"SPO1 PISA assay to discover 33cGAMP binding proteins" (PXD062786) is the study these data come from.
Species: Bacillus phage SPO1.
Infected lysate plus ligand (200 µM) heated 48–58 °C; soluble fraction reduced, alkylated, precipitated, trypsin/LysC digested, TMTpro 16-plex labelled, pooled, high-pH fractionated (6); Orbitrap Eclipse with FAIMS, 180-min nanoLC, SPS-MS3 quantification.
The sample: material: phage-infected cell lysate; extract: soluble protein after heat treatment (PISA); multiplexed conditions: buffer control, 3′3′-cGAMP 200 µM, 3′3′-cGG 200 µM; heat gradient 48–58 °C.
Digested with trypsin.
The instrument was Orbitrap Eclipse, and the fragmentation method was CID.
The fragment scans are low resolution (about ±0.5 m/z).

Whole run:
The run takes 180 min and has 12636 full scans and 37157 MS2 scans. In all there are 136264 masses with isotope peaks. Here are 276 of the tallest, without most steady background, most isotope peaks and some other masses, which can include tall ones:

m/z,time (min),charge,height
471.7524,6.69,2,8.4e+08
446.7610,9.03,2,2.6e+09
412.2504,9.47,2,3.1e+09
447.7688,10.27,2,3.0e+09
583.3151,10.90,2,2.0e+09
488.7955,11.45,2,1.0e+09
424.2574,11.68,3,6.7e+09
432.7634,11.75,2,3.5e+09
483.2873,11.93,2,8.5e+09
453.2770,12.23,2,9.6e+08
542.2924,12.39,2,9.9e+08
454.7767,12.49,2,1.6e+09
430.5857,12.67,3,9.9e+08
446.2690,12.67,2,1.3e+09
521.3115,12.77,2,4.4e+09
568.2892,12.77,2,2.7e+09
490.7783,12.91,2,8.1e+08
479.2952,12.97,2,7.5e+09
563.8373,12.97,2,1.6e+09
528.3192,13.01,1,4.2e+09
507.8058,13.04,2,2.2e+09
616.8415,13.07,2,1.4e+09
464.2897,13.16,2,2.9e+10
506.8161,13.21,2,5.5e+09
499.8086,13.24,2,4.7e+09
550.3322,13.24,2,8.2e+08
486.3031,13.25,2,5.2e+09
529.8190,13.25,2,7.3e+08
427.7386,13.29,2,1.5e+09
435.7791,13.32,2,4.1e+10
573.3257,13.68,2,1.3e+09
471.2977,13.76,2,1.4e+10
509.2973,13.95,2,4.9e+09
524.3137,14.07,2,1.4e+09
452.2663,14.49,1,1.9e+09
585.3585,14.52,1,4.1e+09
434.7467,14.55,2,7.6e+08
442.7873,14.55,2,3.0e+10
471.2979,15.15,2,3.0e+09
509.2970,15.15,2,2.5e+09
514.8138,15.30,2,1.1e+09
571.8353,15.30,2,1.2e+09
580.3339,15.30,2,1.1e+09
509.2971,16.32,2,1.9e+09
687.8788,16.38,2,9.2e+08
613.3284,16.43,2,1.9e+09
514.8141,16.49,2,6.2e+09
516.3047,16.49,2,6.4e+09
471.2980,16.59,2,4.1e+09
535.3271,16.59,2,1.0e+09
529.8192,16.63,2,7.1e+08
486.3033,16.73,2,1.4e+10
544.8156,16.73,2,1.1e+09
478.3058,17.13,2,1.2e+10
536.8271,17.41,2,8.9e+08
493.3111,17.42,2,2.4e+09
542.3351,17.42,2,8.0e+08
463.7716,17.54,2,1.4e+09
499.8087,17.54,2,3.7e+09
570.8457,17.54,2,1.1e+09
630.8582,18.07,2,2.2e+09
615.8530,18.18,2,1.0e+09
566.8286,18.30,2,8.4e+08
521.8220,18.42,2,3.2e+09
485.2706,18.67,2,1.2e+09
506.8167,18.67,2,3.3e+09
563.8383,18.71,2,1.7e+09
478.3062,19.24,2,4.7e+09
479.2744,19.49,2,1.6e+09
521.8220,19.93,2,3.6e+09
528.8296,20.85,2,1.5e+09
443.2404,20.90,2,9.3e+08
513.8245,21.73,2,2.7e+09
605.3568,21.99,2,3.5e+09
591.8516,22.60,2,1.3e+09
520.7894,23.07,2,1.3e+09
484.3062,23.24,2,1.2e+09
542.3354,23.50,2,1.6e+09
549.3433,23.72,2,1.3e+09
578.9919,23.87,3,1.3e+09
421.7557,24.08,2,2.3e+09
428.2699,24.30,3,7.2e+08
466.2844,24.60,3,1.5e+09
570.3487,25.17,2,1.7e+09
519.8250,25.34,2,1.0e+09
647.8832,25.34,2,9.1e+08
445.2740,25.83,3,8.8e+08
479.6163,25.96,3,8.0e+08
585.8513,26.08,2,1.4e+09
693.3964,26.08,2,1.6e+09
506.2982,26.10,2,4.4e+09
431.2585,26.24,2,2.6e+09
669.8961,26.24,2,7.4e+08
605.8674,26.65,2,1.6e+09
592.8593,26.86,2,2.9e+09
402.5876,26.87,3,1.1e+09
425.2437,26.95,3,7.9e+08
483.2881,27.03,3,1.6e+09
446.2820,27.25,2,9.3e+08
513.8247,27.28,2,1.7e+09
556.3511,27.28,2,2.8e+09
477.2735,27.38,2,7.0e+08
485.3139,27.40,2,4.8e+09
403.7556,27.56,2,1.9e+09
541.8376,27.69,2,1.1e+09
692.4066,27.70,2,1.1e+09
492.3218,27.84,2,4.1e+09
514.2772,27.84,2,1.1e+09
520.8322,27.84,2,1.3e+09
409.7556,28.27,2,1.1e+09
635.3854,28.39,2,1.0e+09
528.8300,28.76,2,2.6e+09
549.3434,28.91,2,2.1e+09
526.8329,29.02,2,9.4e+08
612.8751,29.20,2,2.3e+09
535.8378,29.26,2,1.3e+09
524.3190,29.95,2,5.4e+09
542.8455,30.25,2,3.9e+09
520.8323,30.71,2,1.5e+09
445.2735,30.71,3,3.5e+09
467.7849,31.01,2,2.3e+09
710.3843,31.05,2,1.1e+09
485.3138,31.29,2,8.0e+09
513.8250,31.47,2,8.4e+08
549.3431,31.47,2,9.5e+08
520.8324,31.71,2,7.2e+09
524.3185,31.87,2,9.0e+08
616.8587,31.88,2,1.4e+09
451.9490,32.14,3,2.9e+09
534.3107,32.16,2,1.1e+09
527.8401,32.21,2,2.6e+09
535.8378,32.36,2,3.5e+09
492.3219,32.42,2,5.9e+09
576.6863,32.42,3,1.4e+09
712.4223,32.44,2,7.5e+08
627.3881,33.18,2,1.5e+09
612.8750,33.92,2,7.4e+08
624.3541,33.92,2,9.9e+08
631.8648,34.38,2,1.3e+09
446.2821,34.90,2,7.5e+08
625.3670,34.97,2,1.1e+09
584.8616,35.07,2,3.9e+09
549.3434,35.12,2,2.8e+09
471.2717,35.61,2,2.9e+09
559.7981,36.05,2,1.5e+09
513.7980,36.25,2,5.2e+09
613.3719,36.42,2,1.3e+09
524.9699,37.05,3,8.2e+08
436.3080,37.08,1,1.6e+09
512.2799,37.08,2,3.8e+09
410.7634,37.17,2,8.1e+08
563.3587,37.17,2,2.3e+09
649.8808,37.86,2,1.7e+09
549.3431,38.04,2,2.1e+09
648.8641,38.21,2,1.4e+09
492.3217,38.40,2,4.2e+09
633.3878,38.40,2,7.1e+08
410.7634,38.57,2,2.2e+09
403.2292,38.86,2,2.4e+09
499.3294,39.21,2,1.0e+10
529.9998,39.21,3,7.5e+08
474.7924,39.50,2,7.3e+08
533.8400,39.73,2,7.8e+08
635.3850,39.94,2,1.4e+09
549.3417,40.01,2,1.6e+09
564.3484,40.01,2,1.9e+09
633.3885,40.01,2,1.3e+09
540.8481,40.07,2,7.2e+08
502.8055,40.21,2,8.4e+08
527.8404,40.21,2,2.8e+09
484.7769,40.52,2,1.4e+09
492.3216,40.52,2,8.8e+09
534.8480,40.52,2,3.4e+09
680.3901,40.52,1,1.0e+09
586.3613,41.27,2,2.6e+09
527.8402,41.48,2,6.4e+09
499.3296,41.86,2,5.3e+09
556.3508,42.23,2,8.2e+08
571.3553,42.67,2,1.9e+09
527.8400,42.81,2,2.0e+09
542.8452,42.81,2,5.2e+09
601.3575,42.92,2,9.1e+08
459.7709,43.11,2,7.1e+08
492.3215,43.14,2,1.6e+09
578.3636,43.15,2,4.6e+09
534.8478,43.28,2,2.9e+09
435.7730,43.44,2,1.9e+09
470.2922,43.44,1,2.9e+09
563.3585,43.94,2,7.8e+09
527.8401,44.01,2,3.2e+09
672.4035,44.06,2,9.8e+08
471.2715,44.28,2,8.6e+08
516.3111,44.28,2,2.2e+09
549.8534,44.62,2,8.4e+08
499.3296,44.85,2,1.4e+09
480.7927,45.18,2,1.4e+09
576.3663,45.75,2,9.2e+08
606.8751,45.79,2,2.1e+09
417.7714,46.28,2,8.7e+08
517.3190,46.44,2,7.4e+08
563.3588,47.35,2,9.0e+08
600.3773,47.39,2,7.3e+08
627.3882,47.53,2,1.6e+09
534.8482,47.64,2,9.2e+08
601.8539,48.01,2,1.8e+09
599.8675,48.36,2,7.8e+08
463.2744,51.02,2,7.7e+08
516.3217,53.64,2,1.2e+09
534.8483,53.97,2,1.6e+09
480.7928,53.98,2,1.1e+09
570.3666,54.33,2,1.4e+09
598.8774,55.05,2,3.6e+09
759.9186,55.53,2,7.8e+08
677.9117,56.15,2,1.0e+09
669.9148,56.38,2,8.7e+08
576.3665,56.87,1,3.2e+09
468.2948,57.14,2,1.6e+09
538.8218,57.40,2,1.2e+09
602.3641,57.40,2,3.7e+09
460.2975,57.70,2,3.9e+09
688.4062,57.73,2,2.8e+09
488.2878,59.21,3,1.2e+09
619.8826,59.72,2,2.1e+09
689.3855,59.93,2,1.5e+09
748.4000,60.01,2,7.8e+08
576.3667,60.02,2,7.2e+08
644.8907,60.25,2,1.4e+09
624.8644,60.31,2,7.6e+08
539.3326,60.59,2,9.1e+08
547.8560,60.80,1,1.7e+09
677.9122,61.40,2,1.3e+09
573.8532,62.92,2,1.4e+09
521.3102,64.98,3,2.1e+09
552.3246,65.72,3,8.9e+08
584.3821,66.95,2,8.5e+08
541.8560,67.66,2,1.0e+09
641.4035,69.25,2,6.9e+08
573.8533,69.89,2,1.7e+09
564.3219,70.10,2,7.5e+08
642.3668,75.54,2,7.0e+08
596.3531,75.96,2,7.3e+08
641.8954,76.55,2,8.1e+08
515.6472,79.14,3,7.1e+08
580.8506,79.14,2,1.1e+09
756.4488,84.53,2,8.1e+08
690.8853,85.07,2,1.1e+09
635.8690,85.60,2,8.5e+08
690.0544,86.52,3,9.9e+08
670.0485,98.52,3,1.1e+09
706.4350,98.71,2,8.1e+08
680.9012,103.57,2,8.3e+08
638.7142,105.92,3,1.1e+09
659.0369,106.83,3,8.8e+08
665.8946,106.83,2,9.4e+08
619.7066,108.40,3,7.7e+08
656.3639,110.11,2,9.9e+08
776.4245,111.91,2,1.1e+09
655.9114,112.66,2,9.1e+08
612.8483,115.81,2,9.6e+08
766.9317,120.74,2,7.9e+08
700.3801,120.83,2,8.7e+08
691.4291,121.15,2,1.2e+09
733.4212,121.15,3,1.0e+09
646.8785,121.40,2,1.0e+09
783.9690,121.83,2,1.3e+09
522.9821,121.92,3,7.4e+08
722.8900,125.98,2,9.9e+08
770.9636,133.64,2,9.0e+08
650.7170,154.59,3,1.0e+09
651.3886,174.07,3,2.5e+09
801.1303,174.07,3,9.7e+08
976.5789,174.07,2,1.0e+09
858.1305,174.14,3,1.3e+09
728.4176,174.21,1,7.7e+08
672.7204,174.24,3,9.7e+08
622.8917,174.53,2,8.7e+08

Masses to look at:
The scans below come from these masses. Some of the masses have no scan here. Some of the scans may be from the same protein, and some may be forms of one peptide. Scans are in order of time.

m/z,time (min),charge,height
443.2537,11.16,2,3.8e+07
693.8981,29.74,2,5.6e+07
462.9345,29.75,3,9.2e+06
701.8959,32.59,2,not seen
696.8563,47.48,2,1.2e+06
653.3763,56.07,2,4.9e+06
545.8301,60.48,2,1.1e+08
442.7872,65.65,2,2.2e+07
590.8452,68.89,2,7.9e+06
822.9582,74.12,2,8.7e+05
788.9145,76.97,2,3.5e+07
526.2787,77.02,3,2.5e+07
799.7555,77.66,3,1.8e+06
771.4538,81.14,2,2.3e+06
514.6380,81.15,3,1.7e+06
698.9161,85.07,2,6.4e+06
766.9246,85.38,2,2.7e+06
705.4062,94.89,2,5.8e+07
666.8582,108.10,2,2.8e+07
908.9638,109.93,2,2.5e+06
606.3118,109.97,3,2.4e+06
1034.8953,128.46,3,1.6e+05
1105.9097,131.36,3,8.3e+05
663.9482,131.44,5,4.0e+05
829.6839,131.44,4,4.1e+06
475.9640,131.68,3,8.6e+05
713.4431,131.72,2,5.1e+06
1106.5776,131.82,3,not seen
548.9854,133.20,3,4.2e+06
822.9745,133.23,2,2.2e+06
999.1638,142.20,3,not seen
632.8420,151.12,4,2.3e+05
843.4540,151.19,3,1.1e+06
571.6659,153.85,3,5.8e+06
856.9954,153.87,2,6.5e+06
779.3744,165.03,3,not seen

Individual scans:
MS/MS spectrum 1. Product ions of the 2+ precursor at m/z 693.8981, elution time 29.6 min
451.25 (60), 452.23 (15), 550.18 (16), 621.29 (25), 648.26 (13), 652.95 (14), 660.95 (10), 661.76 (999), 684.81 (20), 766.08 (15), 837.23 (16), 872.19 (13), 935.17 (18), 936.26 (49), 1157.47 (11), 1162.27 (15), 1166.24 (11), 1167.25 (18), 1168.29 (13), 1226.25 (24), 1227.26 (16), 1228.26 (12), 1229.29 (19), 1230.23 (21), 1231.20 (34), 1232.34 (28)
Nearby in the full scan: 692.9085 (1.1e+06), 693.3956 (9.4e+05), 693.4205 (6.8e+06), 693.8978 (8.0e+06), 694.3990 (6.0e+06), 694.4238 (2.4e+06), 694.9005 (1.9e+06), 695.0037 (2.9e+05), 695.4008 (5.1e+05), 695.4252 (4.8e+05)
Peaks accounted for:
| m/z | ion |
|---|---|
| 451.25 | y1 |
| 621.29 | y3 |
| 936.26 | b6 |
| 452.23 | y1 isotope |
Ranked matches:
- (tmtpro)-M(ox)GQEAVK(tmtpro) (prob. 90%)

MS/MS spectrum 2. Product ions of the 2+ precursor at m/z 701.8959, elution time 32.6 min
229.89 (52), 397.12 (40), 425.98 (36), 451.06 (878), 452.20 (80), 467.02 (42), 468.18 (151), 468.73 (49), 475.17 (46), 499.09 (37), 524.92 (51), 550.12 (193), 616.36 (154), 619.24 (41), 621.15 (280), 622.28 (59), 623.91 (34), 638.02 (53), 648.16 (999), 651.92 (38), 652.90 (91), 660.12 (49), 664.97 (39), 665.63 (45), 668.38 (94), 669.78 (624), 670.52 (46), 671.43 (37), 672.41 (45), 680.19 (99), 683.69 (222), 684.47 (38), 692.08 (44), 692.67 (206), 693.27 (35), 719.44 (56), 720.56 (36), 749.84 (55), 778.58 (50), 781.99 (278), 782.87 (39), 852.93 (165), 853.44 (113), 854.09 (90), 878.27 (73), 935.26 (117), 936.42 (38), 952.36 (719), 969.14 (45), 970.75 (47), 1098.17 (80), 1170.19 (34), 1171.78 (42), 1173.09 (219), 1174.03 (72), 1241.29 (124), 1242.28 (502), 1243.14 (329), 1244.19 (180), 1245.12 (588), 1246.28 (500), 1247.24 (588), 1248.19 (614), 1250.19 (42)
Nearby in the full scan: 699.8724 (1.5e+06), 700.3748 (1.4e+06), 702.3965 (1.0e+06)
Relative to scan 1, this peptide measures about 16.00 Da heavier. Recurring here: scan 1's y1 and y3. Moved by the same mass: scan 1's b6 to 952.36.
Peaks accounted for:
| m/z | ion |
|---|---|
| 451.06 | y1 |
| 550.12 | y2 |
| 621.15 | y3 |
| 878.27 | y5 |
| 935.26 | y6 |
| 524.92 | b2 |
| 652.90 | b3 |
| 781.99 | b4 |
| 852.93 | b5 |
| 952.36 | b6 |
| 468.18 | b1 or y6 2+ |
| 692.67 | precursor-H2O 2+ |
| 452.20 | y1 isotope |
| 622.28 | y3 isotope |
| 782.87 | b4 isotope |
| 936.42 | y6 isotope |
Ranked matches:
- (tmtpro)-M(diox)GQEAVK(tmtpro) (prob. 90%)

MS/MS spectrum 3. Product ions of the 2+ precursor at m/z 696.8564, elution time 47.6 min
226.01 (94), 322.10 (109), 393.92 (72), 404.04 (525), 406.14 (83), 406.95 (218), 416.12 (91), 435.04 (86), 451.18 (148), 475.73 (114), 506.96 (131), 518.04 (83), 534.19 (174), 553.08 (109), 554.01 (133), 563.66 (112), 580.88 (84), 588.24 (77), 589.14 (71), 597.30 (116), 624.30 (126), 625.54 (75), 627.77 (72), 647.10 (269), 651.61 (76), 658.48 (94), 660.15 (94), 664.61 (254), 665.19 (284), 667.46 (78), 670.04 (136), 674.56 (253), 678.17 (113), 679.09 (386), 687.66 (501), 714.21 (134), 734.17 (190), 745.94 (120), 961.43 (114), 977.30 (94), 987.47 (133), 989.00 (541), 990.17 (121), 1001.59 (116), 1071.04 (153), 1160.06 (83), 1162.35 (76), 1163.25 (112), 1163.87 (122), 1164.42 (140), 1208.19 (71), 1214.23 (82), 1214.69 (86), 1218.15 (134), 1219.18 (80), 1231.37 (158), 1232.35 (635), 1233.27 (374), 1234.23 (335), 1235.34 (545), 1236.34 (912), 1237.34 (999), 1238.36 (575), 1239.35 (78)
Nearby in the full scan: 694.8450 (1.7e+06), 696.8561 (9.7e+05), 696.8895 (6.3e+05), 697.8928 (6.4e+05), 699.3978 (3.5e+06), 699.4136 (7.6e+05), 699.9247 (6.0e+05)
Peaks accounted for:
| m/z | ion |
|---|---|
| 404.04 | y3 |
| 406.14 | b1 |
| 553.08 | b2 |
| 989.00 | b6 |
| 1218.15 | b8 |
| 687.66 | precursor-H2O 2+ |
| 990.17 | b6 isotope |
| 1219.18 | b8 isotope |
Ranked matches:
- (tmtpro)-TFAYSDTQR (prob. 90%)

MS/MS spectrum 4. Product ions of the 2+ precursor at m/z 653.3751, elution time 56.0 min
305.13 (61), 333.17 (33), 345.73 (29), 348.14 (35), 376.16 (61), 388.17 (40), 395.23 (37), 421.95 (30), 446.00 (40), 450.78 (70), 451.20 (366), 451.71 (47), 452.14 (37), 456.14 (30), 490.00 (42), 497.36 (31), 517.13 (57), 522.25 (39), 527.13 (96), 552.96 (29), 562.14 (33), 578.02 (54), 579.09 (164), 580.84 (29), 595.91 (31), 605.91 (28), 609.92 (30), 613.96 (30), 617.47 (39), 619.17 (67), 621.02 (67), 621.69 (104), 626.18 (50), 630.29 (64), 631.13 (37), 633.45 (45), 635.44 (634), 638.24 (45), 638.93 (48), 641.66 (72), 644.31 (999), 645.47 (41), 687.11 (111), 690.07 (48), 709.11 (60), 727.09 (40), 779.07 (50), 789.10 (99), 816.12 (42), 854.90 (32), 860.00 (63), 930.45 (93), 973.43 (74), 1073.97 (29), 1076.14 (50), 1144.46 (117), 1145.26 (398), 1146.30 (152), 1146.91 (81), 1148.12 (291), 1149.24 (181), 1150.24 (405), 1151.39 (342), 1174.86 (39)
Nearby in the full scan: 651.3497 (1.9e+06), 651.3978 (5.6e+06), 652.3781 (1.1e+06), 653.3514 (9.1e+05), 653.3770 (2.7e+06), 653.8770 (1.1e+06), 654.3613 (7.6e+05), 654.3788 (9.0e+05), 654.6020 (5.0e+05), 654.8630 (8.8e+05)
Peaks accounted for:
| m/z | ion |
|---|---|
| 333.17 | y3 |
| 446.00 | y4 |
| 517.13 | y5 |
| 687.11 | y7 |
| 930.45 | y9 |
| 376.16 | b1 |
| 490.00 | b2 |
| 619.17 | b3 |
| 789.10 | b5 |
| 973.43 | b7 |
| 348.14 | a1 |
| 644.31 | precursor-H2O 2+ |
Ranked matches:
- (tmtpro)-ANEAVALSAR (prob. 99%)

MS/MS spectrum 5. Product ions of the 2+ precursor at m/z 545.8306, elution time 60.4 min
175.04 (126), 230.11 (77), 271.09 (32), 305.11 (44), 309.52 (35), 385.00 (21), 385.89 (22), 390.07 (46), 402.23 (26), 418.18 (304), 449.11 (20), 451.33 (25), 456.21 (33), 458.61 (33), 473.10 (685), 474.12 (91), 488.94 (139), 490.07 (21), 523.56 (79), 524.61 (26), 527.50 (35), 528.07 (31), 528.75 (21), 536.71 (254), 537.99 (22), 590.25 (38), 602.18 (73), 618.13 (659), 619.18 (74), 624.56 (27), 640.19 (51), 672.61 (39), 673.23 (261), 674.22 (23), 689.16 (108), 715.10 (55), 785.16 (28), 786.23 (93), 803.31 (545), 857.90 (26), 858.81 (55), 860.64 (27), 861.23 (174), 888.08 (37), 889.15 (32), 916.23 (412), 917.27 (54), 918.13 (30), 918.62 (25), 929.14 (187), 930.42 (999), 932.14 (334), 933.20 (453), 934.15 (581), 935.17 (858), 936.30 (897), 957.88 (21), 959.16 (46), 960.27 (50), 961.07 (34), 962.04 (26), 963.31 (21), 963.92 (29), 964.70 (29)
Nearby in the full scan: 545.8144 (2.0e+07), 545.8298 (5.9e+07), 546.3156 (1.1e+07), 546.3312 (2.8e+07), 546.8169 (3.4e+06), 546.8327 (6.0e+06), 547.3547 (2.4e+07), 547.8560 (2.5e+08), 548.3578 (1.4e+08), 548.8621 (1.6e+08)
Peaks accounted for:
| m/z | ion |
|---|---|
| 175.04 | y1 |
| 402.23 | y3 |
| 473.10 | y4 |
| 602.18 | y5 |
| 673.23 | y6 |
| 418.18 | b1 |
| 488.94 | b2 |
| 618.13 | b3 |
| 689.16 | b4 |
| 803.31 | b5 |
| 916.23 | b6 |
| 271.09 | y2-NH3 |
| 385.00 | y3-NH3 |
| 786.23 | b5-NH3 |
| 390.07 | a1 |
| 590.25 | a3 |
| 536.71 | precursor-H2O 2+ |
| 474.12 | y4 isotope |
| 490.07 | b2 isotope |
| 619.18 | b3 isotope |
| 674.22 | y6 isotope |
| 917.27 | b6 isotope |
Ranked matches:
- (tmtpro)-LAEANLR (prob. 99%)

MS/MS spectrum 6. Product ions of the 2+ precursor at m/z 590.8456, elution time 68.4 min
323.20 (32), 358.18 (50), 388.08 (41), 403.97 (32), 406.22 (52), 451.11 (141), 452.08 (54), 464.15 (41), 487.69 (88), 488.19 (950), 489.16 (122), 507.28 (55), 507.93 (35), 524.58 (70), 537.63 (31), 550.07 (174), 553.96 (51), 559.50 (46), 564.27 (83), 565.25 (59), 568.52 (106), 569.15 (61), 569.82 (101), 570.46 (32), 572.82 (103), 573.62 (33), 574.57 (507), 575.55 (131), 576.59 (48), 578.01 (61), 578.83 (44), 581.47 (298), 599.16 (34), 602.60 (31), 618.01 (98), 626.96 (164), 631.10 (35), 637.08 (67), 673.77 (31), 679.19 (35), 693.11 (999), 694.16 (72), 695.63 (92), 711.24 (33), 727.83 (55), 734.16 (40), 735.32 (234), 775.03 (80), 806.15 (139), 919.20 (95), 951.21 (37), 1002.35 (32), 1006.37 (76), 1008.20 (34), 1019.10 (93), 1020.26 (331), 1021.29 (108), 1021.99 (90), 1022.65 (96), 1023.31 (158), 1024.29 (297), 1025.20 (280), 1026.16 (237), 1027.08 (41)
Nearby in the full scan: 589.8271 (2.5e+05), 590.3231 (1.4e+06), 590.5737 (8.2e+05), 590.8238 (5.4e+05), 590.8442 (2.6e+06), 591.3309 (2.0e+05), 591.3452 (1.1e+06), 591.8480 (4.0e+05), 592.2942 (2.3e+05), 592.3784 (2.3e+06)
Peaks accounted for:
| m/z | ion |
|---|---|
| 488.19 | y4 |
| 406.22 | b1 |
| 578.01 | b3 |
| 693.11 | b4 |
| 806.15 | b5 |
| 919.20 | b6 |
| 1006.37 | b7 |
| 550.07 | a3 |
| 581.47 | precursor-H2O 2+ |
| 489.16 | y4 isotope |
| 694.16 | b4 isotope |
Ranked matches:
- (tmtpro)-TATDILSR (prob. 90%)

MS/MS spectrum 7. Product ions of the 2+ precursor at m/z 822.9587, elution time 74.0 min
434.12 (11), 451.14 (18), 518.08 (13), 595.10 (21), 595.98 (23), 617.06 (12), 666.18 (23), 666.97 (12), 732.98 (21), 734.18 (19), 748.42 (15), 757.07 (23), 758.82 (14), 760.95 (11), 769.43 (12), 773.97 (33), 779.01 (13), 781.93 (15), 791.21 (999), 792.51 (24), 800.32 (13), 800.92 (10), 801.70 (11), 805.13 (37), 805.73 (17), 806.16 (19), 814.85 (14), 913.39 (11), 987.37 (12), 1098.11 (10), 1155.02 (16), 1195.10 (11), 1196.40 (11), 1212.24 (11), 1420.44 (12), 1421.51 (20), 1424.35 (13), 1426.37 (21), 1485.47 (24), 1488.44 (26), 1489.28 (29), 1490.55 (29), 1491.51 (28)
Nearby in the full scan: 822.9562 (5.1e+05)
Peaks accounted for:
| m/z | ion |
|---|---|
| 595.10 | y3 |
| 666.18 | y4 |
| 732.98 | b4 |
Ranked matches:
- (tmtpro)-ELGEM(ox)VASGK(tmtpro) (prob. 90%)

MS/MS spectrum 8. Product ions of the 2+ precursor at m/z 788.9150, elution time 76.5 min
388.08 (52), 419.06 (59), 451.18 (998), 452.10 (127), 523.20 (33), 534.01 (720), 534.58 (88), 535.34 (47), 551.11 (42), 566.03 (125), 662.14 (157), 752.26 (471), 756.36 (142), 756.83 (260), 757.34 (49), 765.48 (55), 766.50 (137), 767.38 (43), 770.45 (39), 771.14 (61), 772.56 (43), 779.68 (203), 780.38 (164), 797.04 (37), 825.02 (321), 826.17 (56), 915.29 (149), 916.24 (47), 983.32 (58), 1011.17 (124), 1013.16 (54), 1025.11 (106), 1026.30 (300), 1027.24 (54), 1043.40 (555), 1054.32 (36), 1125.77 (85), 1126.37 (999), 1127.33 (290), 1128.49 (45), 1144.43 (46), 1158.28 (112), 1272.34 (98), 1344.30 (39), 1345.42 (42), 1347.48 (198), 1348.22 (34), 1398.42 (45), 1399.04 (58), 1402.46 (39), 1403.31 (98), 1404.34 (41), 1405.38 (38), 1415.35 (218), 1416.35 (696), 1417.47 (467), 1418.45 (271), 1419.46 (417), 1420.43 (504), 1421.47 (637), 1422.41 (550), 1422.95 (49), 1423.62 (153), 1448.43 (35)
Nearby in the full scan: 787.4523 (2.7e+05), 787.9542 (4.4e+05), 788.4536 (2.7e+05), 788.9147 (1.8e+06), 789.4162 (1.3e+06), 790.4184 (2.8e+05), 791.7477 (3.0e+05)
Peaks accounted for:
| m/z | ion |
|---|---|
| 451.18 | y1 |
| 566.03 | y2 |
| 752.26 | y3 |
| 915.29 | y4 |
| 1043.40 | y5 |
| 1158.28 | y6 |
| 419.06 | b1 |
| 534.01 | b2 |
| 662.14 | b3 |
| 1126.37 | b6 |
| 983.32 | a5 |
| 779.68 | precursor-H2O 2+ |
| 452.10 | y1 isotope |
| 916.24 | y4 isotope |
| 1127.33 | b6 isotope |
Ranked matches:
- (tmtpro)-NDQYWDK(tmtpro) (prob. 99%)

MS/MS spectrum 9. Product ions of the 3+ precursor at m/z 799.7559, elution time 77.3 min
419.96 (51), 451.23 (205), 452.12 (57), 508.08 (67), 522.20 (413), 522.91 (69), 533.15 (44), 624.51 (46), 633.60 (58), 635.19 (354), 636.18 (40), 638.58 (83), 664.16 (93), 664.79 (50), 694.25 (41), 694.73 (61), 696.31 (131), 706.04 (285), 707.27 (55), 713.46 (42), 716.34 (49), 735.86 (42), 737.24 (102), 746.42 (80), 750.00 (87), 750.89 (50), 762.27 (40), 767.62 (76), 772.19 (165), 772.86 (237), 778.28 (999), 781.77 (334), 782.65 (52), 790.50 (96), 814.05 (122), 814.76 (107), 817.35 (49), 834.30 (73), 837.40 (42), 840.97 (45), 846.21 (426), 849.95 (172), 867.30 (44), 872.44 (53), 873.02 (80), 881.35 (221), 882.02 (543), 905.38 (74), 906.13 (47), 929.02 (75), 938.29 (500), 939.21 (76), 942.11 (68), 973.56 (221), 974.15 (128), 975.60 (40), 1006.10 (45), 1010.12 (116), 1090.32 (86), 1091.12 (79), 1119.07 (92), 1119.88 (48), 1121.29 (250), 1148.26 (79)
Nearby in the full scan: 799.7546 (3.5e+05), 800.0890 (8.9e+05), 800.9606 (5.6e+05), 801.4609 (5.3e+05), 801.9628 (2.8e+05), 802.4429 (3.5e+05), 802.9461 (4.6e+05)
Peaks accounted for:
| m/z | ion |
|---|---|
| 451.23 | y1 |
| 522.20 | y2 |
| 635.19 | y3 |
| 706.04 | y4 |
| 834.30 | y5 |
| 905.38 | y6 |
| 1121.29 | y8 |
| 694.25 | y10 2+ |
| 737.24 | b4 |
| 1010.12 | b7 |
| 638.58 | b9 2+ |
| 696.31 | b10 2+ |
| 846.21 | b13 2+ |
| 882.02 | b14 2+ |
| 938.29 | b15 2+ |
| 974.15 | b16 2+ |
| 452.12 | y1 isotope |
| 636.18 | y3 isotope |
Ranked matches:
- (tmtpro)-TAM(ox)LTGDHEDTAQAIAK(tmtpro) (prob. 99%)

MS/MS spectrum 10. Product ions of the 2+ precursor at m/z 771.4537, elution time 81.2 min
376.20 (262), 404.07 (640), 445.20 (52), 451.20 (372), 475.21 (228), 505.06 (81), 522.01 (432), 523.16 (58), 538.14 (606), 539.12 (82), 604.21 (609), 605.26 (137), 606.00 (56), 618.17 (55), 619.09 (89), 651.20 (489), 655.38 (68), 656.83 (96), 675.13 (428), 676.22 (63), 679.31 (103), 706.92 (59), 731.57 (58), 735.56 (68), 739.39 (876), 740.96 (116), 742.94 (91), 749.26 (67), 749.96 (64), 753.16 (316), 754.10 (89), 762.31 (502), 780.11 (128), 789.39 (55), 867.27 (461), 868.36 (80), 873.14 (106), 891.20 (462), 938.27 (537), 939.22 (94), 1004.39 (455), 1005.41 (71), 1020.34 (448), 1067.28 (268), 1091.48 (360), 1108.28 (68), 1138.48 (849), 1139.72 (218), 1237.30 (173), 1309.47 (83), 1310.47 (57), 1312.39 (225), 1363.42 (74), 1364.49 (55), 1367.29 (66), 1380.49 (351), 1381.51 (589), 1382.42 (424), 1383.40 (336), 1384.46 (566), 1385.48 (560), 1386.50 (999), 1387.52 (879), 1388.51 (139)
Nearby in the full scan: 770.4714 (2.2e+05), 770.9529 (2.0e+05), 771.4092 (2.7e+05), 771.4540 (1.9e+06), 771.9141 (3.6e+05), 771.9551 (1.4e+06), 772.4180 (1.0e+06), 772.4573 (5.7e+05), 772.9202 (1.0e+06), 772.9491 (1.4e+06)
Peaks accounted for:
| m/z | ion |
|---|---|
| 451.20 | y1 |
| 538.14 | y2 |
| 651.20 | y3 |
| 867.27 | y5 |
| 938.27 | y6 |
| 1067.28 | y7 |
| 1138.48 | y8 |
| 404.07 | b1 |
| 475.21 | b2 |
| 604.21 | b3 |
| 675.13 | b4 |
| 891.20 | b6 |
| 1004.39 | b7 |
| 1091.48 | b8 |
| 376.20 | a1 |
| 539.12 | y2 isotope |
| 605.26 | b3 isotope |
| 676.22 | b4 isotope |
| 868.36 | y5 isotope |
| 939.22 | y6 isotope |
| 1005.41 | b7 isotope |
Ranked matches:
- (tmtpro)-VAEASELSK(tmtpro) (prob. 99%)

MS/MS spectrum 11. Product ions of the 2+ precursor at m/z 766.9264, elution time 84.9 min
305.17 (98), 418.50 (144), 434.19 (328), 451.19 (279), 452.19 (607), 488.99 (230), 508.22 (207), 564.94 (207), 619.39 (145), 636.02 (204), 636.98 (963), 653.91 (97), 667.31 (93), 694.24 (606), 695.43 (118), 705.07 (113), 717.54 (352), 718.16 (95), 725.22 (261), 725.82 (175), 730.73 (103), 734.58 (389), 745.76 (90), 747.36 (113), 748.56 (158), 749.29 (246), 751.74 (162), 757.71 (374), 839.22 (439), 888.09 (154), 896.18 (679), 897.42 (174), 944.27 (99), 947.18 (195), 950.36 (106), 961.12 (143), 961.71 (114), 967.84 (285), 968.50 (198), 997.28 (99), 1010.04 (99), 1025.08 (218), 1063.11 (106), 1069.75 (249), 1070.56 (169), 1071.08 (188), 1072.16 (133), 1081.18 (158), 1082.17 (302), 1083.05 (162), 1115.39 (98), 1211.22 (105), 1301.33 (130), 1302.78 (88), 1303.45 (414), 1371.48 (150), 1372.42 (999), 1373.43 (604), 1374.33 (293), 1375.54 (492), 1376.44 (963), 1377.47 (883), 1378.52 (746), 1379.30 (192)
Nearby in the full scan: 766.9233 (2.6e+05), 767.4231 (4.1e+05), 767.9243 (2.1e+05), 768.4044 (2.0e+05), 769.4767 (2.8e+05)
Peaks accounted for:
| m/z | ion |
|---|---|
| 451.19 | y1 |
| 508.22 | y2 |
| 636.98 | y3 |
| 839.22 | y5 |
| 968.50 | y6 |
| 1081.18 | y7 |
| 452.19 | b1 |
| 564.94 | b2 |
| 694.24 | b3 |
| 896.18 | b5 |
| 1082.17 | b7 |
| 757.71 | precursor-H2O 2+ |
| 695.43 | b3 isotope |
| 1083.05 | b7 isotope |
Ranked matches:
- (tmtpro)-FIESDEGK(tmtpro) (prob. 98%)

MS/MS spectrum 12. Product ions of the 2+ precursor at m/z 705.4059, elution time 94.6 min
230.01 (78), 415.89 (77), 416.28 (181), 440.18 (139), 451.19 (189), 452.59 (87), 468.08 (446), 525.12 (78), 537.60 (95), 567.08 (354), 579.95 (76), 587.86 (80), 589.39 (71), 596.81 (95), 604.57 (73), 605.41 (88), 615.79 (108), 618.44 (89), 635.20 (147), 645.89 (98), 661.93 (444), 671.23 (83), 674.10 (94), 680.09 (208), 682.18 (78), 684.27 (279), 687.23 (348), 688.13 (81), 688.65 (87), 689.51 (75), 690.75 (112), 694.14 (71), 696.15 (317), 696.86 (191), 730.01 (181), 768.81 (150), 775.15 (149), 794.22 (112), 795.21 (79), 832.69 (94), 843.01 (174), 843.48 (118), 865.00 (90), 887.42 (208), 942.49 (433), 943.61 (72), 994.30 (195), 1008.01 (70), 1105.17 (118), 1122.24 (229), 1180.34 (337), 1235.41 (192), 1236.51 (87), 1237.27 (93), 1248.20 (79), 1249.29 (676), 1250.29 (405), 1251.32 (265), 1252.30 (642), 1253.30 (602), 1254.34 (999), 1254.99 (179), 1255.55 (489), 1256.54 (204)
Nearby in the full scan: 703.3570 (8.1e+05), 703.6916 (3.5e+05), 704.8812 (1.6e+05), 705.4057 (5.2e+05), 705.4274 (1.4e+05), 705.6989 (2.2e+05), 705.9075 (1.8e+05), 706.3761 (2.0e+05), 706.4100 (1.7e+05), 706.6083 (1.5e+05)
Peaks accounted for:
| m/z | ion |
|---|---|
| 415.89 | y3 |
| 730.01 | y6 |
| 843.01 | y7 |
| 942.49 | y8 |
| 468.08 | b1 |
| 567.08 | b2 |
| 680.09 | b3 |
| 794.22 | b4 |
| 994.30 | b6 |
| 1122.24 | b7 |
| 1235.41 | b8 |
| 440.18 | a1 |
| 696.15 | precursor-H2O 2+ |
| 943.61 | y8 isotope |
| 1236.51 | b8 isotope |
Ranked matches:
- (tmtpro)-YVLNAEQIR (prob. 99%)

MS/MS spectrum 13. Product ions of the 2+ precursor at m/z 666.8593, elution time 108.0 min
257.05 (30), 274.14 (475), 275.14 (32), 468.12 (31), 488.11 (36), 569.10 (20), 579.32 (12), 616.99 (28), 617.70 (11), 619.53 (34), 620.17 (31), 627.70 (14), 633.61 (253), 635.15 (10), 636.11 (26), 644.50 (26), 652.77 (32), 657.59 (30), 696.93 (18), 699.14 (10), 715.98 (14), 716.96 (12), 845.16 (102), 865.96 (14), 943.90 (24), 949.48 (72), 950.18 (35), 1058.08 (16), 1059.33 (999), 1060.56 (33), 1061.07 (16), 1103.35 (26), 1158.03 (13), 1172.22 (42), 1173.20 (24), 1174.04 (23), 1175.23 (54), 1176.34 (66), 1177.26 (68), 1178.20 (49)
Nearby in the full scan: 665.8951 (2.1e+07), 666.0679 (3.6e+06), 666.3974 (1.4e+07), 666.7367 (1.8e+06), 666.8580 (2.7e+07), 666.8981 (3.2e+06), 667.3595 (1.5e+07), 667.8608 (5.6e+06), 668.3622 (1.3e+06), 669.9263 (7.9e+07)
Peaks accounted for:
| m/z | ion |
|---|---|
| 274.14 | y2 |
| 488.11 | y4 |
| 616.99 | y5 |
| 468.12 | b1 |
| 845.16 | b4 |
| 1059.33 | b6 |
| 257.05 | y2-NH3 |
Ranked matches:
- (tmtpro)-YTFEVDVR (prob. 90%)

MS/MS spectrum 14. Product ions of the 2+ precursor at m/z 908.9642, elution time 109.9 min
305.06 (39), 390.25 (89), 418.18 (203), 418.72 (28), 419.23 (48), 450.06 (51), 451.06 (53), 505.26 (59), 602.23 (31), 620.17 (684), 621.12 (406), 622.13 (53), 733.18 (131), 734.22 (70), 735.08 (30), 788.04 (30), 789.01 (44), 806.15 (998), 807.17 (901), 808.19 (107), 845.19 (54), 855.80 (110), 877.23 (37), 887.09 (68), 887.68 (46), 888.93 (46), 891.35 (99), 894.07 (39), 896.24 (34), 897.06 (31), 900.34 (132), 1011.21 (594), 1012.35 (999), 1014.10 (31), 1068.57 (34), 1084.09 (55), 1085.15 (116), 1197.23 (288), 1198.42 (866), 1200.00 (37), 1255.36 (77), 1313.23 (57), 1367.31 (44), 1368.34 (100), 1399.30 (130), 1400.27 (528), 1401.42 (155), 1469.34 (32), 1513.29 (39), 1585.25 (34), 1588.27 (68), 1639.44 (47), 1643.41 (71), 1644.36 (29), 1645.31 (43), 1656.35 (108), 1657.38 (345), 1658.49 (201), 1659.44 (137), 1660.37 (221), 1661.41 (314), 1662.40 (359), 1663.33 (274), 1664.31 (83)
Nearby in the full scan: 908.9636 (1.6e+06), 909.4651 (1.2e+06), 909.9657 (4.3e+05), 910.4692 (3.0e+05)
Peaks accounted for:
| m/z | ion |
|---|---|
| 450.06 | y4 |
| 806.15 | y8 |
| 1084.09 | y10 |
| 1399.30 | y13 |
| 418.18 | b1 |
| 505.26 | b2 |
| 733.18 | b4 |
| 896.24 | b5 |
| 1011.21 | b6 |
| 1367.31 | b10 |
| 788.04 | y8-H2O |
| 789.01 | y8-NH3 |
| 390.25 | a1 |
| 620.17 | y6 or b3 |
| 1197.23 | y11 or b8 |
| 734.22 | b4 isotope |
Ranked matches:
- (tmtpro)-ISDIYDGEGITSSR (prob. 99%)

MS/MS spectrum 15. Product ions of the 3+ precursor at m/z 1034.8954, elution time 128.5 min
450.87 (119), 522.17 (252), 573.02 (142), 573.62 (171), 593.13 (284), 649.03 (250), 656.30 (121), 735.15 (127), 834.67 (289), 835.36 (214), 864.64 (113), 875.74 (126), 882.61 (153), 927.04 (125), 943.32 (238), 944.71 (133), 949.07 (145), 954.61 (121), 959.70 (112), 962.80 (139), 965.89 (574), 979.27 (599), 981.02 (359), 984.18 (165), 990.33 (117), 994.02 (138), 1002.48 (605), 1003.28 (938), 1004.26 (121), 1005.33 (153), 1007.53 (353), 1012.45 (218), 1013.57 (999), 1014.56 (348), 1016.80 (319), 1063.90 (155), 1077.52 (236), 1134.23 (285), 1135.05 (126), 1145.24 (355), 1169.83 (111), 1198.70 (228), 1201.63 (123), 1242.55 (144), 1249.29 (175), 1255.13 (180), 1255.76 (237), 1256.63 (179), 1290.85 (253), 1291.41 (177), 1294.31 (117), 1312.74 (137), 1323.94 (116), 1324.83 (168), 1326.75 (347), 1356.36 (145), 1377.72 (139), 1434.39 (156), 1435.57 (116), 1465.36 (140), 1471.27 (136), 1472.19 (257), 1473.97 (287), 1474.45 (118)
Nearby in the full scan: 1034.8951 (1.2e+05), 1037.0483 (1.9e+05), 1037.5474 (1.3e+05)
Peaks accounted for:
| m/z | ion |
|---|---|
| 522.17 | y2 |
| 593.13 | y3 |
| 835.36 | y5 |
| 1077.52 | y7 |
| 1377.72 | y10 |
| 979.27 | y17 2+ |
| 1356.36 | y23 2+ |
| 735.15 | b11 2+ |
| 962.80 | b16 2+ |
| 1013.57 | b17 2+ |
| 1255.76 | b21 2+ |
| 1326.75 | b23 2+ |
| 1242.55 | b8 or y21 2+ |
| 1291.41 | y22 2+ or b22 2+ |
Ranked matches:
- (tmtpro)-SEVM(ox)IHQPLGGAQGQATEIEIAAK(tmtpro) (prob. 98%)

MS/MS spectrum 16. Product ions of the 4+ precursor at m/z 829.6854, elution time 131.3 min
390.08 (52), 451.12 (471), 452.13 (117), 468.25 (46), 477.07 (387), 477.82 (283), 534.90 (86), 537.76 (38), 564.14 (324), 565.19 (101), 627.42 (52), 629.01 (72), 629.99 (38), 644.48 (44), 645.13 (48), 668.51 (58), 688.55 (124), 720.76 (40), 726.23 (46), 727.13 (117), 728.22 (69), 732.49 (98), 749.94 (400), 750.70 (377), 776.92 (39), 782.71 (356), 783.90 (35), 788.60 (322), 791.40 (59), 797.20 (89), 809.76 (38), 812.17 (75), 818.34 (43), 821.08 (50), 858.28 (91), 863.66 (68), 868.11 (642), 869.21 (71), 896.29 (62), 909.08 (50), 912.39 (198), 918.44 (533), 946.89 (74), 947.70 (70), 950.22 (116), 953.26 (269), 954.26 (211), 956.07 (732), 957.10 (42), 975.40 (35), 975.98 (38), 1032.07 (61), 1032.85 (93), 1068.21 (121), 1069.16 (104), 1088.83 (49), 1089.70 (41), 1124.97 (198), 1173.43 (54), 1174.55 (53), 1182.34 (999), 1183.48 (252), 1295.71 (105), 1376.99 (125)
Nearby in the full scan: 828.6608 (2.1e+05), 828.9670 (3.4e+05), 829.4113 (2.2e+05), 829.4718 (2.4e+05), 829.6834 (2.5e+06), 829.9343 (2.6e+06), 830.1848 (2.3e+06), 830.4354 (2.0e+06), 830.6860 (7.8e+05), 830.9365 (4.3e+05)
Peaks accounted for:
| m/z | ion |
|---|---|
| 451.12 | y1 |
| 564.14 | y2 |
| 727.13 | y3 |
| 953.26 | y5 |
| 477.07 | y5 2+ |
| 1068.21 | y6 |
| 534.90 | y6 2+ |
| 791.40 | y12 2+ |
| 537.76 | b6 2+ |
| 732.49 | b10 2+ |
| 782.71 | b11 2+ |
| 868.11 | b13 2+ |
| 896.29 | b14 2+ |
| 946.89 | b15 2+ |
| 1032.07 | b17 2+ |
| 1088.83 | b18 2+ |
| 1124.97 | b19 2+ |
| 1182.34 | b20 2+ |
| 1376.99 | b23 2+ |
| 452.13 | y1 isotope |
| 565.19 | y2 isotope |
| 728.22 | y3 isotope |
| 1069.16 | y6 isotope |
Ranked matches:
- (tmtpro)-QHLYEVNM(ox)GATAVGTGLNADPEYIK(tmtpro) (prob. 99%)

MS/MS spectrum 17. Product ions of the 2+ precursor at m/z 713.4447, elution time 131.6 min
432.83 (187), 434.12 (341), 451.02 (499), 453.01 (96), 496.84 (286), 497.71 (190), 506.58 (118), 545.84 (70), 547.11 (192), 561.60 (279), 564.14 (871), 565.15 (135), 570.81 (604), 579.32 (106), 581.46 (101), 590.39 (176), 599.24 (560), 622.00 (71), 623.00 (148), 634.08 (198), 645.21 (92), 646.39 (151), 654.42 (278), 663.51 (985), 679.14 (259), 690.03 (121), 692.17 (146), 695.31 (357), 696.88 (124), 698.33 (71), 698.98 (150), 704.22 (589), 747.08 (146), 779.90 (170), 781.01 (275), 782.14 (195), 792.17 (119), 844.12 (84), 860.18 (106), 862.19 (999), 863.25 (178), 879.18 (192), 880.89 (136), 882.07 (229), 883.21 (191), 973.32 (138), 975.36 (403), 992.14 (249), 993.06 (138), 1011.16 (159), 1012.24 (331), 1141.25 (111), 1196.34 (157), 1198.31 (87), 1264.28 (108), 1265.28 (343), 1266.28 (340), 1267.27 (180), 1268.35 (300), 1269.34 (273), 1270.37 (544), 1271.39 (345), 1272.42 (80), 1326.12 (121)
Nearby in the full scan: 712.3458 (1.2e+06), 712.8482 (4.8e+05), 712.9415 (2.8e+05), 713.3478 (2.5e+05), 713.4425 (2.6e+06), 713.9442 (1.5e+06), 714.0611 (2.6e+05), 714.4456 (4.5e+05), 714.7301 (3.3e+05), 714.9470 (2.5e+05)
Peaks accounted for:
| m/z | ion |
|---|---|
| 451.02 | y1 |
| 564.14 | y2 |
| 679.14 | y3 |
| 792.17 | y4 |
| 879.18 | y5 |
| 496.84 | y6 2+ |
| 434.12 | b1 |
| 547.11 | b2 |
| 634.08 | b3 |
| 747.08 | b4 |
| 862.19 | b5 |
| 975.36 | b6 |
| 844.12 | b5-H2O |
| 704.22 | precursor-H2O 2+ |
| 565.15 | y2 isotope |
| 863.25 | b5 isotope |
Ranked matches:
- (tmtpro)-ELSLDIK(tmtpro) (prob. 98%)

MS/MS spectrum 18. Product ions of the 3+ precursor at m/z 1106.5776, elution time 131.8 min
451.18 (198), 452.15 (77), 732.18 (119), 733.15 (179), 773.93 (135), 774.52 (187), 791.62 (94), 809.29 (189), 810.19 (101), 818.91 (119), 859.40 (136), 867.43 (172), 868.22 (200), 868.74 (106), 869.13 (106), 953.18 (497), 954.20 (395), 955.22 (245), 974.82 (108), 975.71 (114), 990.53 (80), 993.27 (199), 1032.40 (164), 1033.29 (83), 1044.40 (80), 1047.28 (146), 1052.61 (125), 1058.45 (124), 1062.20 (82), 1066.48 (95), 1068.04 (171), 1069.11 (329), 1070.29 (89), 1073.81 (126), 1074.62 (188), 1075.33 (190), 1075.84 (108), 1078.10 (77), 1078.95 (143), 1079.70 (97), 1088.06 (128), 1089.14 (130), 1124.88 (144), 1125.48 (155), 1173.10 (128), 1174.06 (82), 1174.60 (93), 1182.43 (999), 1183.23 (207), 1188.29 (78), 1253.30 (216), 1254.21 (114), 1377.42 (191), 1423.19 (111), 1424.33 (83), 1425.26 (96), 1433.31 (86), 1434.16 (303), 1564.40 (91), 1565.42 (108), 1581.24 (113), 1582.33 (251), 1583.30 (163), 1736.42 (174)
Peaks accounted for:
| m/z | ion |
|---|---|
| 451.18 | y1 |
| 953.18 | y5 |
| 1253.30 | y8 |
| 791.62 | y12 2+ |
| 1074.62 | b6 |
| 1188.29 | b7 |
| 732.18 | b10 2+ |
| 975.71 | b16 2+ |
| 1032.40 | b17 2+ |
| 1089.14 | b18 2+ |
| 1124.88 | b19 2+ |
| 1182.43 | b20 2+ |
| 809.29 | b12-H2O 2+ |
| 1173.10 | b20-H2O 2+ |
| 1433.31 | b24 2+ or y24-H2O 2+ |
| 452.15 | y1 isotope |
| 1254.21 | y8 isotope |
Ranked matches:
- (tmtpro)-QHLYEVNM(ox)GATAVGTGLNADPEYIK(tmtpro) picked at isotope +2 (prob. 95%)

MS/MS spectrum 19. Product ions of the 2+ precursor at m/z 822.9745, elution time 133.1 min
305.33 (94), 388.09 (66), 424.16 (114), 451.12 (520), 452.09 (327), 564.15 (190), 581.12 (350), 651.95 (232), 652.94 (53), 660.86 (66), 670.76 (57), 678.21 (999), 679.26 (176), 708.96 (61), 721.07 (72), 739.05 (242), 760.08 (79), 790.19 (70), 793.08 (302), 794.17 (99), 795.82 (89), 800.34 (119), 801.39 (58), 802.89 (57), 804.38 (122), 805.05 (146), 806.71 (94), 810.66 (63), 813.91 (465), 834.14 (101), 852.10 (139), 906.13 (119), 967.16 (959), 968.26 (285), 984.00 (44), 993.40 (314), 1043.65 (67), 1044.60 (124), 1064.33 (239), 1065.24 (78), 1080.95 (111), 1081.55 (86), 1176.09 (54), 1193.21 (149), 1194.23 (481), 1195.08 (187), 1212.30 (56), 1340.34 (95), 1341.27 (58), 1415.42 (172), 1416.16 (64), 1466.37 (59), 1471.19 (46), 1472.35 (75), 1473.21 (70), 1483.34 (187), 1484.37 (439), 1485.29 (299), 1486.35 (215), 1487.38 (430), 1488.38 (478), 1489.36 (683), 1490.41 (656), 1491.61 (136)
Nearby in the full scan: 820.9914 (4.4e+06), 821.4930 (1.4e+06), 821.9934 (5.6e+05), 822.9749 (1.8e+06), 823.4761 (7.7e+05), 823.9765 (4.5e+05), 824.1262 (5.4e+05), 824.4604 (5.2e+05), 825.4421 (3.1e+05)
Peaks accounted for:
| m/z | ion |
|---|---|
| 451.12 | y1 |
| 564.15 | y2 |
| 678.21 | y3 |
| 793.08 | y4 |
| 906.13 | y5 |
| 993.40 | y6 |
| 1193.21 | y8 |
| 581.12 | b2 |
| 651.95 | b3 |
| 739.05 | b4 |
| 852.10 | b5 |
| 967.16 | b6 |
| 1081.55 | b7 |
| 1194.23 | b8 |
| 388.09 | y4-H2O 2+ |
| 721.07 | b4-H2O |
| 834.14 | b5-H2O |
| 424.16 | a1 |
| 1064.33 | y7 or b7-NH3 |
| 813.91 | precursor-H2O 2+ |
| 652.94 | b3 isotope |
| 679.26 | y3 isotope |
| 794.17 | y4 isotope |
| 968.26 | b6 isotope |
| 1195.08 | b8 isotope |
Ranked matches:
- (tmtpro)-FEASIDNLK(tmtpro) (prob. 99%)

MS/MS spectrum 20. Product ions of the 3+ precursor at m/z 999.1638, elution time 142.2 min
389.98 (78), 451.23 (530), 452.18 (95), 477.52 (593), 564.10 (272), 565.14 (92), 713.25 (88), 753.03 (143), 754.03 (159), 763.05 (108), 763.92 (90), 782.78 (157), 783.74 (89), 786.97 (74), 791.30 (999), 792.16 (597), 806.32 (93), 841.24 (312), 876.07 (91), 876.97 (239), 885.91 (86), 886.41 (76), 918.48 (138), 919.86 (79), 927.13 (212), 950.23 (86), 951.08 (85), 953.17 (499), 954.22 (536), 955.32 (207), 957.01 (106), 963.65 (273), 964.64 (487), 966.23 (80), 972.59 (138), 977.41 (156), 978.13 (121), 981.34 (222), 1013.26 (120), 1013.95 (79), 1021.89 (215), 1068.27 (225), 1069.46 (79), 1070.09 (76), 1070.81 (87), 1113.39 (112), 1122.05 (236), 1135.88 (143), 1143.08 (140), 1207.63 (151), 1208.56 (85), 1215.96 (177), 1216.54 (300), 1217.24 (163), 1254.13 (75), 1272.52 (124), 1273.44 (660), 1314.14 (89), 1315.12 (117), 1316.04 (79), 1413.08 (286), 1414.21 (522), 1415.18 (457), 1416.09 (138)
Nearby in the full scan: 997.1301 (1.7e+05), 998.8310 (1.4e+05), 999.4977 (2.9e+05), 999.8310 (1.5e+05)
Relative to scan 16, the neutral mass is about 320.24 Da lighter. Recurring here: scan 16's y1, y2, y5, y5 2+, y6 and y12 2+. Shifted by that mass, divided by the ion's charge: scan 16's b15 2+ to 786.97, b19 2+ to 964.64, b20 2+ to 1021.89, b23 2+ to 1216.54.
Peaks accounted for:
| m/z | ion |
|---|---|
| 451.23 | y1 |
| 564.10 | y2 |
| 953.17 | y5 |
| 477.52 | y5 2+ |
| 1068.27 | y6 |
| 791.30 | y12 2+ |
| 841.24 | y13 2+ |
| 876.07 | y14 2+ |
| 927.13 | y15 2+ |
| 1113.39 | y19 2+ |
| 1143.08 | b10 |
| 1414.21 | b13 |
| 786.97 | b15 2+ |
| 964.64 | b19 2+ |
| 1021.89 | b20 2+ |
| 1070.81 | b21 2+ |
| 1216.54 | b23 2+ |
| 1273.44 | b24 2+ |
| 753.03 | b6-NH3 |
| 806.32 | b16-H2O 2+ |
| 919.86 | b18-H2O 2+ |
| 452.18 | y1 isotope |
| 565.14 | y2 isotope |
| 1069.46 | y6 isotope |
| 1415.18 | b13 isotope |
Ranked matches:
- QHLYEVNMGATAVGTGLNADPEYIK(tmtpro) (prob. 90%)

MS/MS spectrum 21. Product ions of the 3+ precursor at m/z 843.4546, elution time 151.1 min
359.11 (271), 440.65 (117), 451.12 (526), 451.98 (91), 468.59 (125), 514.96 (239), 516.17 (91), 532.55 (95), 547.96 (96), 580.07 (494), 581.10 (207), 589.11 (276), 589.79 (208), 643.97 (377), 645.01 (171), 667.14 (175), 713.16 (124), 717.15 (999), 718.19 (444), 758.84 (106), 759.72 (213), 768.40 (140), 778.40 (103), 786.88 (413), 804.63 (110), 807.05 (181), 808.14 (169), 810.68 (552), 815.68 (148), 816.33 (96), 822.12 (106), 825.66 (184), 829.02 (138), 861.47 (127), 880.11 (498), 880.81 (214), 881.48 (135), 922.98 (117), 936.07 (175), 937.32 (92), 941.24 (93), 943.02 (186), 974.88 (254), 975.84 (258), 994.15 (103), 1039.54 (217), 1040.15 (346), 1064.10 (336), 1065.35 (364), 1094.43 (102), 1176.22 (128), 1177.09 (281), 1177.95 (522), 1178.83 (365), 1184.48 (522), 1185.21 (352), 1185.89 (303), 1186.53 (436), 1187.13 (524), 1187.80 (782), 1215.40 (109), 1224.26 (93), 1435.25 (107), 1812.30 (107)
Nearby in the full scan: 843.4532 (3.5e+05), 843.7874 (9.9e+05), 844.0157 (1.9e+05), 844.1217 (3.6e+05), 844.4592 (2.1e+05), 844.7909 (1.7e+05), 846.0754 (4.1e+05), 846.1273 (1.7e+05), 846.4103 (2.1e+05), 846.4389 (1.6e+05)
Peaks accounted for:
| m/z | ion |
|---|---|
| 451.12 | y1 |
| 580.07 | y2 |
| 717.15 | y3 |
| 359.11 | y3 2+ |
| 880.11 | y4 |
| 440.65 | y4 2+ |
| 1094.43 | y6 |
| 861.47 | y11 2+ |
| 943.02 | y12 2+ |
| 514.96 | b2 |
| 643.97 | b3 |
| 807.05 | b4 |
| 936.07 | b5 |
| 468.59 | b5 2+ |
| 532.55 | b6 2+ |
| 589.11 | b7 2+ |
| 768.40 | b10 2+ |
| 974.88 | b13 2+ |
| 1039.54 | b14 2+ |
| 667.14 | y8-H2O 2+ |
| 815.68 | b11-H2O 2+ |
| 1064.10 | y14 2+ or b6 |
| 451.98 | y1 isotope |
| 581.10 | y2 isotope |
| 645.01 | b3 isotope |
| 718.19 | y3 isotope |
Ranked matches:
- (tmtpro)-PIEYEQLQETLYHEK(tmtpro) (prob. 99%)

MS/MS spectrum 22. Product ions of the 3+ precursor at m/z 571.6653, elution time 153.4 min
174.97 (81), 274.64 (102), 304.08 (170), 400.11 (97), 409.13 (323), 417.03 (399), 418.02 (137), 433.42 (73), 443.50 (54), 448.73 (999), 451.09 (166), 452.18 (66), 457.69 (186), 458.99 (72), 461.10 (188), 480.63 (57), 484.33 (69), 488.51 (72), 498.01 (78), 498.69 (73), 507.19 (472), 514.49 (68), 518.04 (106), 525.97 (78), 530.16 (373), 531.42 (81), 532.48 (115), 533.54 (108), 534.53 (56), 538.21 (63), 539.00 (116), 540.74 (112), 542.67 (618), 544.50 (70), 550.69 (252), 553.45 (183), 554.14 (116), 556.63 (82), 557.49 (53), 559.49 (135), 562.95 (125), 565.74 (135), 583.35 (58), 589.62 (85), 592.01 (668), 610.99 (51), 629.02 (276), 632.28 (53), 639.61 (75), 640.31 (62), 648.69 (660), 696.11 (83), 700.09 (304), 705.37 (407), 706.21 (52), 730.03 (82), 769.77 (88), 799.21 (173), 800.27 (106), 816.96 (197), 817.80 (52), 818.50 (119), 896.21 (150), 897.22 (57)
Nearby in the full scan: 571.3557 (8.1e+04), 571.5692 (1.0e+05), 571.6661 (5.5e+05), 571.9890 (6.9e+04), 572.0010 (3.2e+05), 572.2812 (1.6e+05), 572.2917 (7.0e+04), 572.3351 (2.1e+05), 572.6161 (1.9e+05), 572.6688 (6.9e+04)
Peaks accounted for:
| m/z | ion |
|---|---|
| 174.97 | y1 |
| 304.08 | y2 |
| 417.03 | y3 |
| 530.16 | y4 |
| 629.02 | y5 |
| 700.09 | y6 |
| 400.11 | y7 2+ |
| 896.21 | y8 |
| 448.73 | y8 2+ |
| 461.10 | b2 |
| 518.04 | b3 |
| 730.03 | b5 |
| 409.13 | b6 2+ |
| 457.69 | b7 2+ |
| 507.19 | b8 2+ |
| 542.67 | b9 2+ |
| 592.01 | b10 2+ |
| 648.69 | b11 2+ |
| 705.37 | b12 2+ |
| 769.77 | b13 2+ |
| 498.01 | b8-H2O 2+ |
| 639.61 | b11-H2O 2+ |
| 696.11 | b12-H2O 2+ |
| 799.21 | y7 or b6-H2O |
| 565.74 | precursor-H2O 3+ |
| 418.02 | y3 isotope |
| 897.22 | y8 isotope |
Ranked matches:
- (tmtpro)-GVGPDSPVAVLIER (prob. 99%)

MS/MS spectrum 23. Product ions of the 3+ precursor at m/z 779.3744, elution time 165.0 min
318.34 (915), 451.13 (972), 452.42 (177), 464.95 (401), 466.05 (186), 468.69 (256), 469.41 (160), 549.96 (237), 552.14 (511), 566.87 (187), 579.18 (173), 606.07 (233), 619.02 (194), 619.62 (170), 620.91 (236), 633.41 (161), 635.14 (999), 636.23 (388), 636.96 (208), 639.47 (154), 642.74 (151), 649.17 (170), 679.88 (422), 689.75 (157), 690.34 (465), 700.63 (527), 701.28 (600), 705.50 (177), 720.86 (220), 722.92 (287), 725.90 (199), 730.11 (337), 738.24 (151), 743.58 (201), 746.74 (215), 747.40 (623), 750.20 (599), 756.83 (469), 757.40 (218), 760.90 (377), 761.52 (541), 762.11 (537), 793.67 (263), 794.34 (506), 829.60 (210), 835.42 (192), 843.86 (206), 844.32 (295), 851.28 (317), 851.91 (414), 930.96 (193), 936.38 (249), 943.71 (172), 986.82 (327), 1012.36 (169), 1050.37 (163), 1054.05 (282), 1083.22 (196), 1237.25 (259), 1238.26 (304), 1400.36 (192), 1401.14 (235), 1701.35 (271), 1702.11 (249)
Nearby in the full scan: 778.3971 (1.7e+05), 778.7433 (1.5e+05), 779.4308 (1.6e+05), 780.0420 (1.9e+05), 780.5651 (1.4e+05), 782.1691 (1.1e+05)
Peaks accounted for:
| m/z | ion |
|---|---|
| 451.13 | y1 |
| 635.14 | y3 |
| 318.34 | y3 2+ |
| 750.20 | y4 |
| 936.38 | y5 |
| 468.69 | y5 2+ |
| 606.07 | b2 |
| 1237.25 | b8 |
| 619.02 | b8 2+ |
| 1400.36 | b9 |
| 701.28 | b9 2+ |
| 794.34 | b10 2+ |
| 1701.35 | b11 |
| 851.28 | b11 2+ |
| 943.71 | b13 2+ |
| 636.23 | y3 isotope |
Ranked matches:
- (tmtpro)-WDDGSEGWYWDPSK(tmtpro) (prob. 99%)

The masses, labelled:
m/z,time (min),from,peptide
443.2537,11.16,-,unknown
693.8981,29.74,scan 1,(tmtpro)-M(ox)GQEAVK(tmtpro)
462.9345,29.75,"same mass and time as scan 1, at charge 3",(tmtpro)-M(ox)GQEAVK(tmtpro)
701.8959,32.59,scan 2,(tmtpro)-M(diox)GQEAVK(tmtpro)
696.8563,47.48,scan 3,(tmtpro)-TFAYSDTQR
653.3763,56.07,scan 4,(tmtpro)-ANEAVALSAR
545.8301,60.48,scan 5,(tmtpro)-LAEANLR
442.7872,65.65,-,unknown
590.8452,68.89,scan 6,(tmtpro)-TATDILSR
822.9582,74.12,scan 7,(tmtpro)-ELGEM(ox)VASGK(tmtpro)
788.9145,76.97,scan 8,(tmtpro)-NDQYWDK(tmtpro)
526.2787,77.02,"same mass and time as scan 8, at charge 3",(tmtpro)-NDQYWDK(tmtpro)
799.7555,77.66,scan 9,(tmtpro)-TAM(ox)LTGDHEDTAQAIAK(tmtpro)
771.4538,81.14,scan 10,(tmtpro)-VAEASELSK(tmtpro)
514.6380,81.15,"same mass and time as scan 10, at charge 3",(tmtpro)-VAEASELSK(tmtpro)
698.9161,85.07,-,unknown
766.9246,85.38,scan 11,(tmtpro)-FIESDEGK(tmtpro)
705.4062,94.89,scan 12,(tmtpro)-YVLNAEQIR
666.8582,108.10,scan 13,(tmtpro)-YTFEVDVR
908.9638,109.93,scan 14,(tmtpro)-ISDIYDGEGITSSR
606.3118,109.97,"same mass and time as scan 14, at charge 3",(tmtpro)-ISDIYDGEGITSSR
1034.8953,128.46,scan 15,(tmtpro)-SEVM(ox)IHQPLGGAQGQATEIEIAAK(tmtpro)
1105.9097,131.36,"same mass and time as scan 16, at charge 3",(tmtpro)-QHLYEVNM(ox)GATAVGTGLNADPEYIK(tmtpro)
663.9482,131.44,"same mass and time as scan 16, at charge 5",(tmtpro)-QHLYEVNM(ox)GATAVGTGLNADPEYIK(tmtpro)
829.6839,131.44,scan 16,(tmtpro)-QHLYEVNM(ox)GATAVGTGLNADPEYIK(tmtpro)
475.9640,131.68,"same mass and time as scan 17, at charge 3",(tmtpro)-ELSLDIK(tmtpro)
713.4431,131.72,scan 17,(tmtpro)-ELSLDIK(tmtpro)
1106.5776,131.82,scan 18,(tmtpro)-QHLYEVNM(ox)GATAVGTGLNADPEYIK(tmtpro) picked at isotope +2
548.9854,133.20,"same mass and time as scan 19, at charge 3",(tmtpro)-FEASIDNLK(tmtpro)
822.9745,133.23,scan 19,(tmtpro)-FEASIDNLK(tmtpro)
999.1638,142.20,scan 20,QHLYEVNMGATAVGTGLNADPEYIK(tmtpro)
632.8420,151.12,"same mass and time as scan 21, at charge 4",(tmtpro)-PIEYEQLQETLYHEK(tmtpro)
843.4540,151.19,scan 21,(tmtpro)-PIEYEQLQETLYHEK(tmtpro)
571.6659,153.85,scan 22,(tmtpro)-GVGPDSPVAVLIER
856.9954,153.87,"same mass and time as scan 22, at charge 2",(tmtpro)-GVGPDSPVAVLIER
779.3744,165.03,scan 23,(tmtpro)-WDDGSEGWYWDPSK(tmtpro)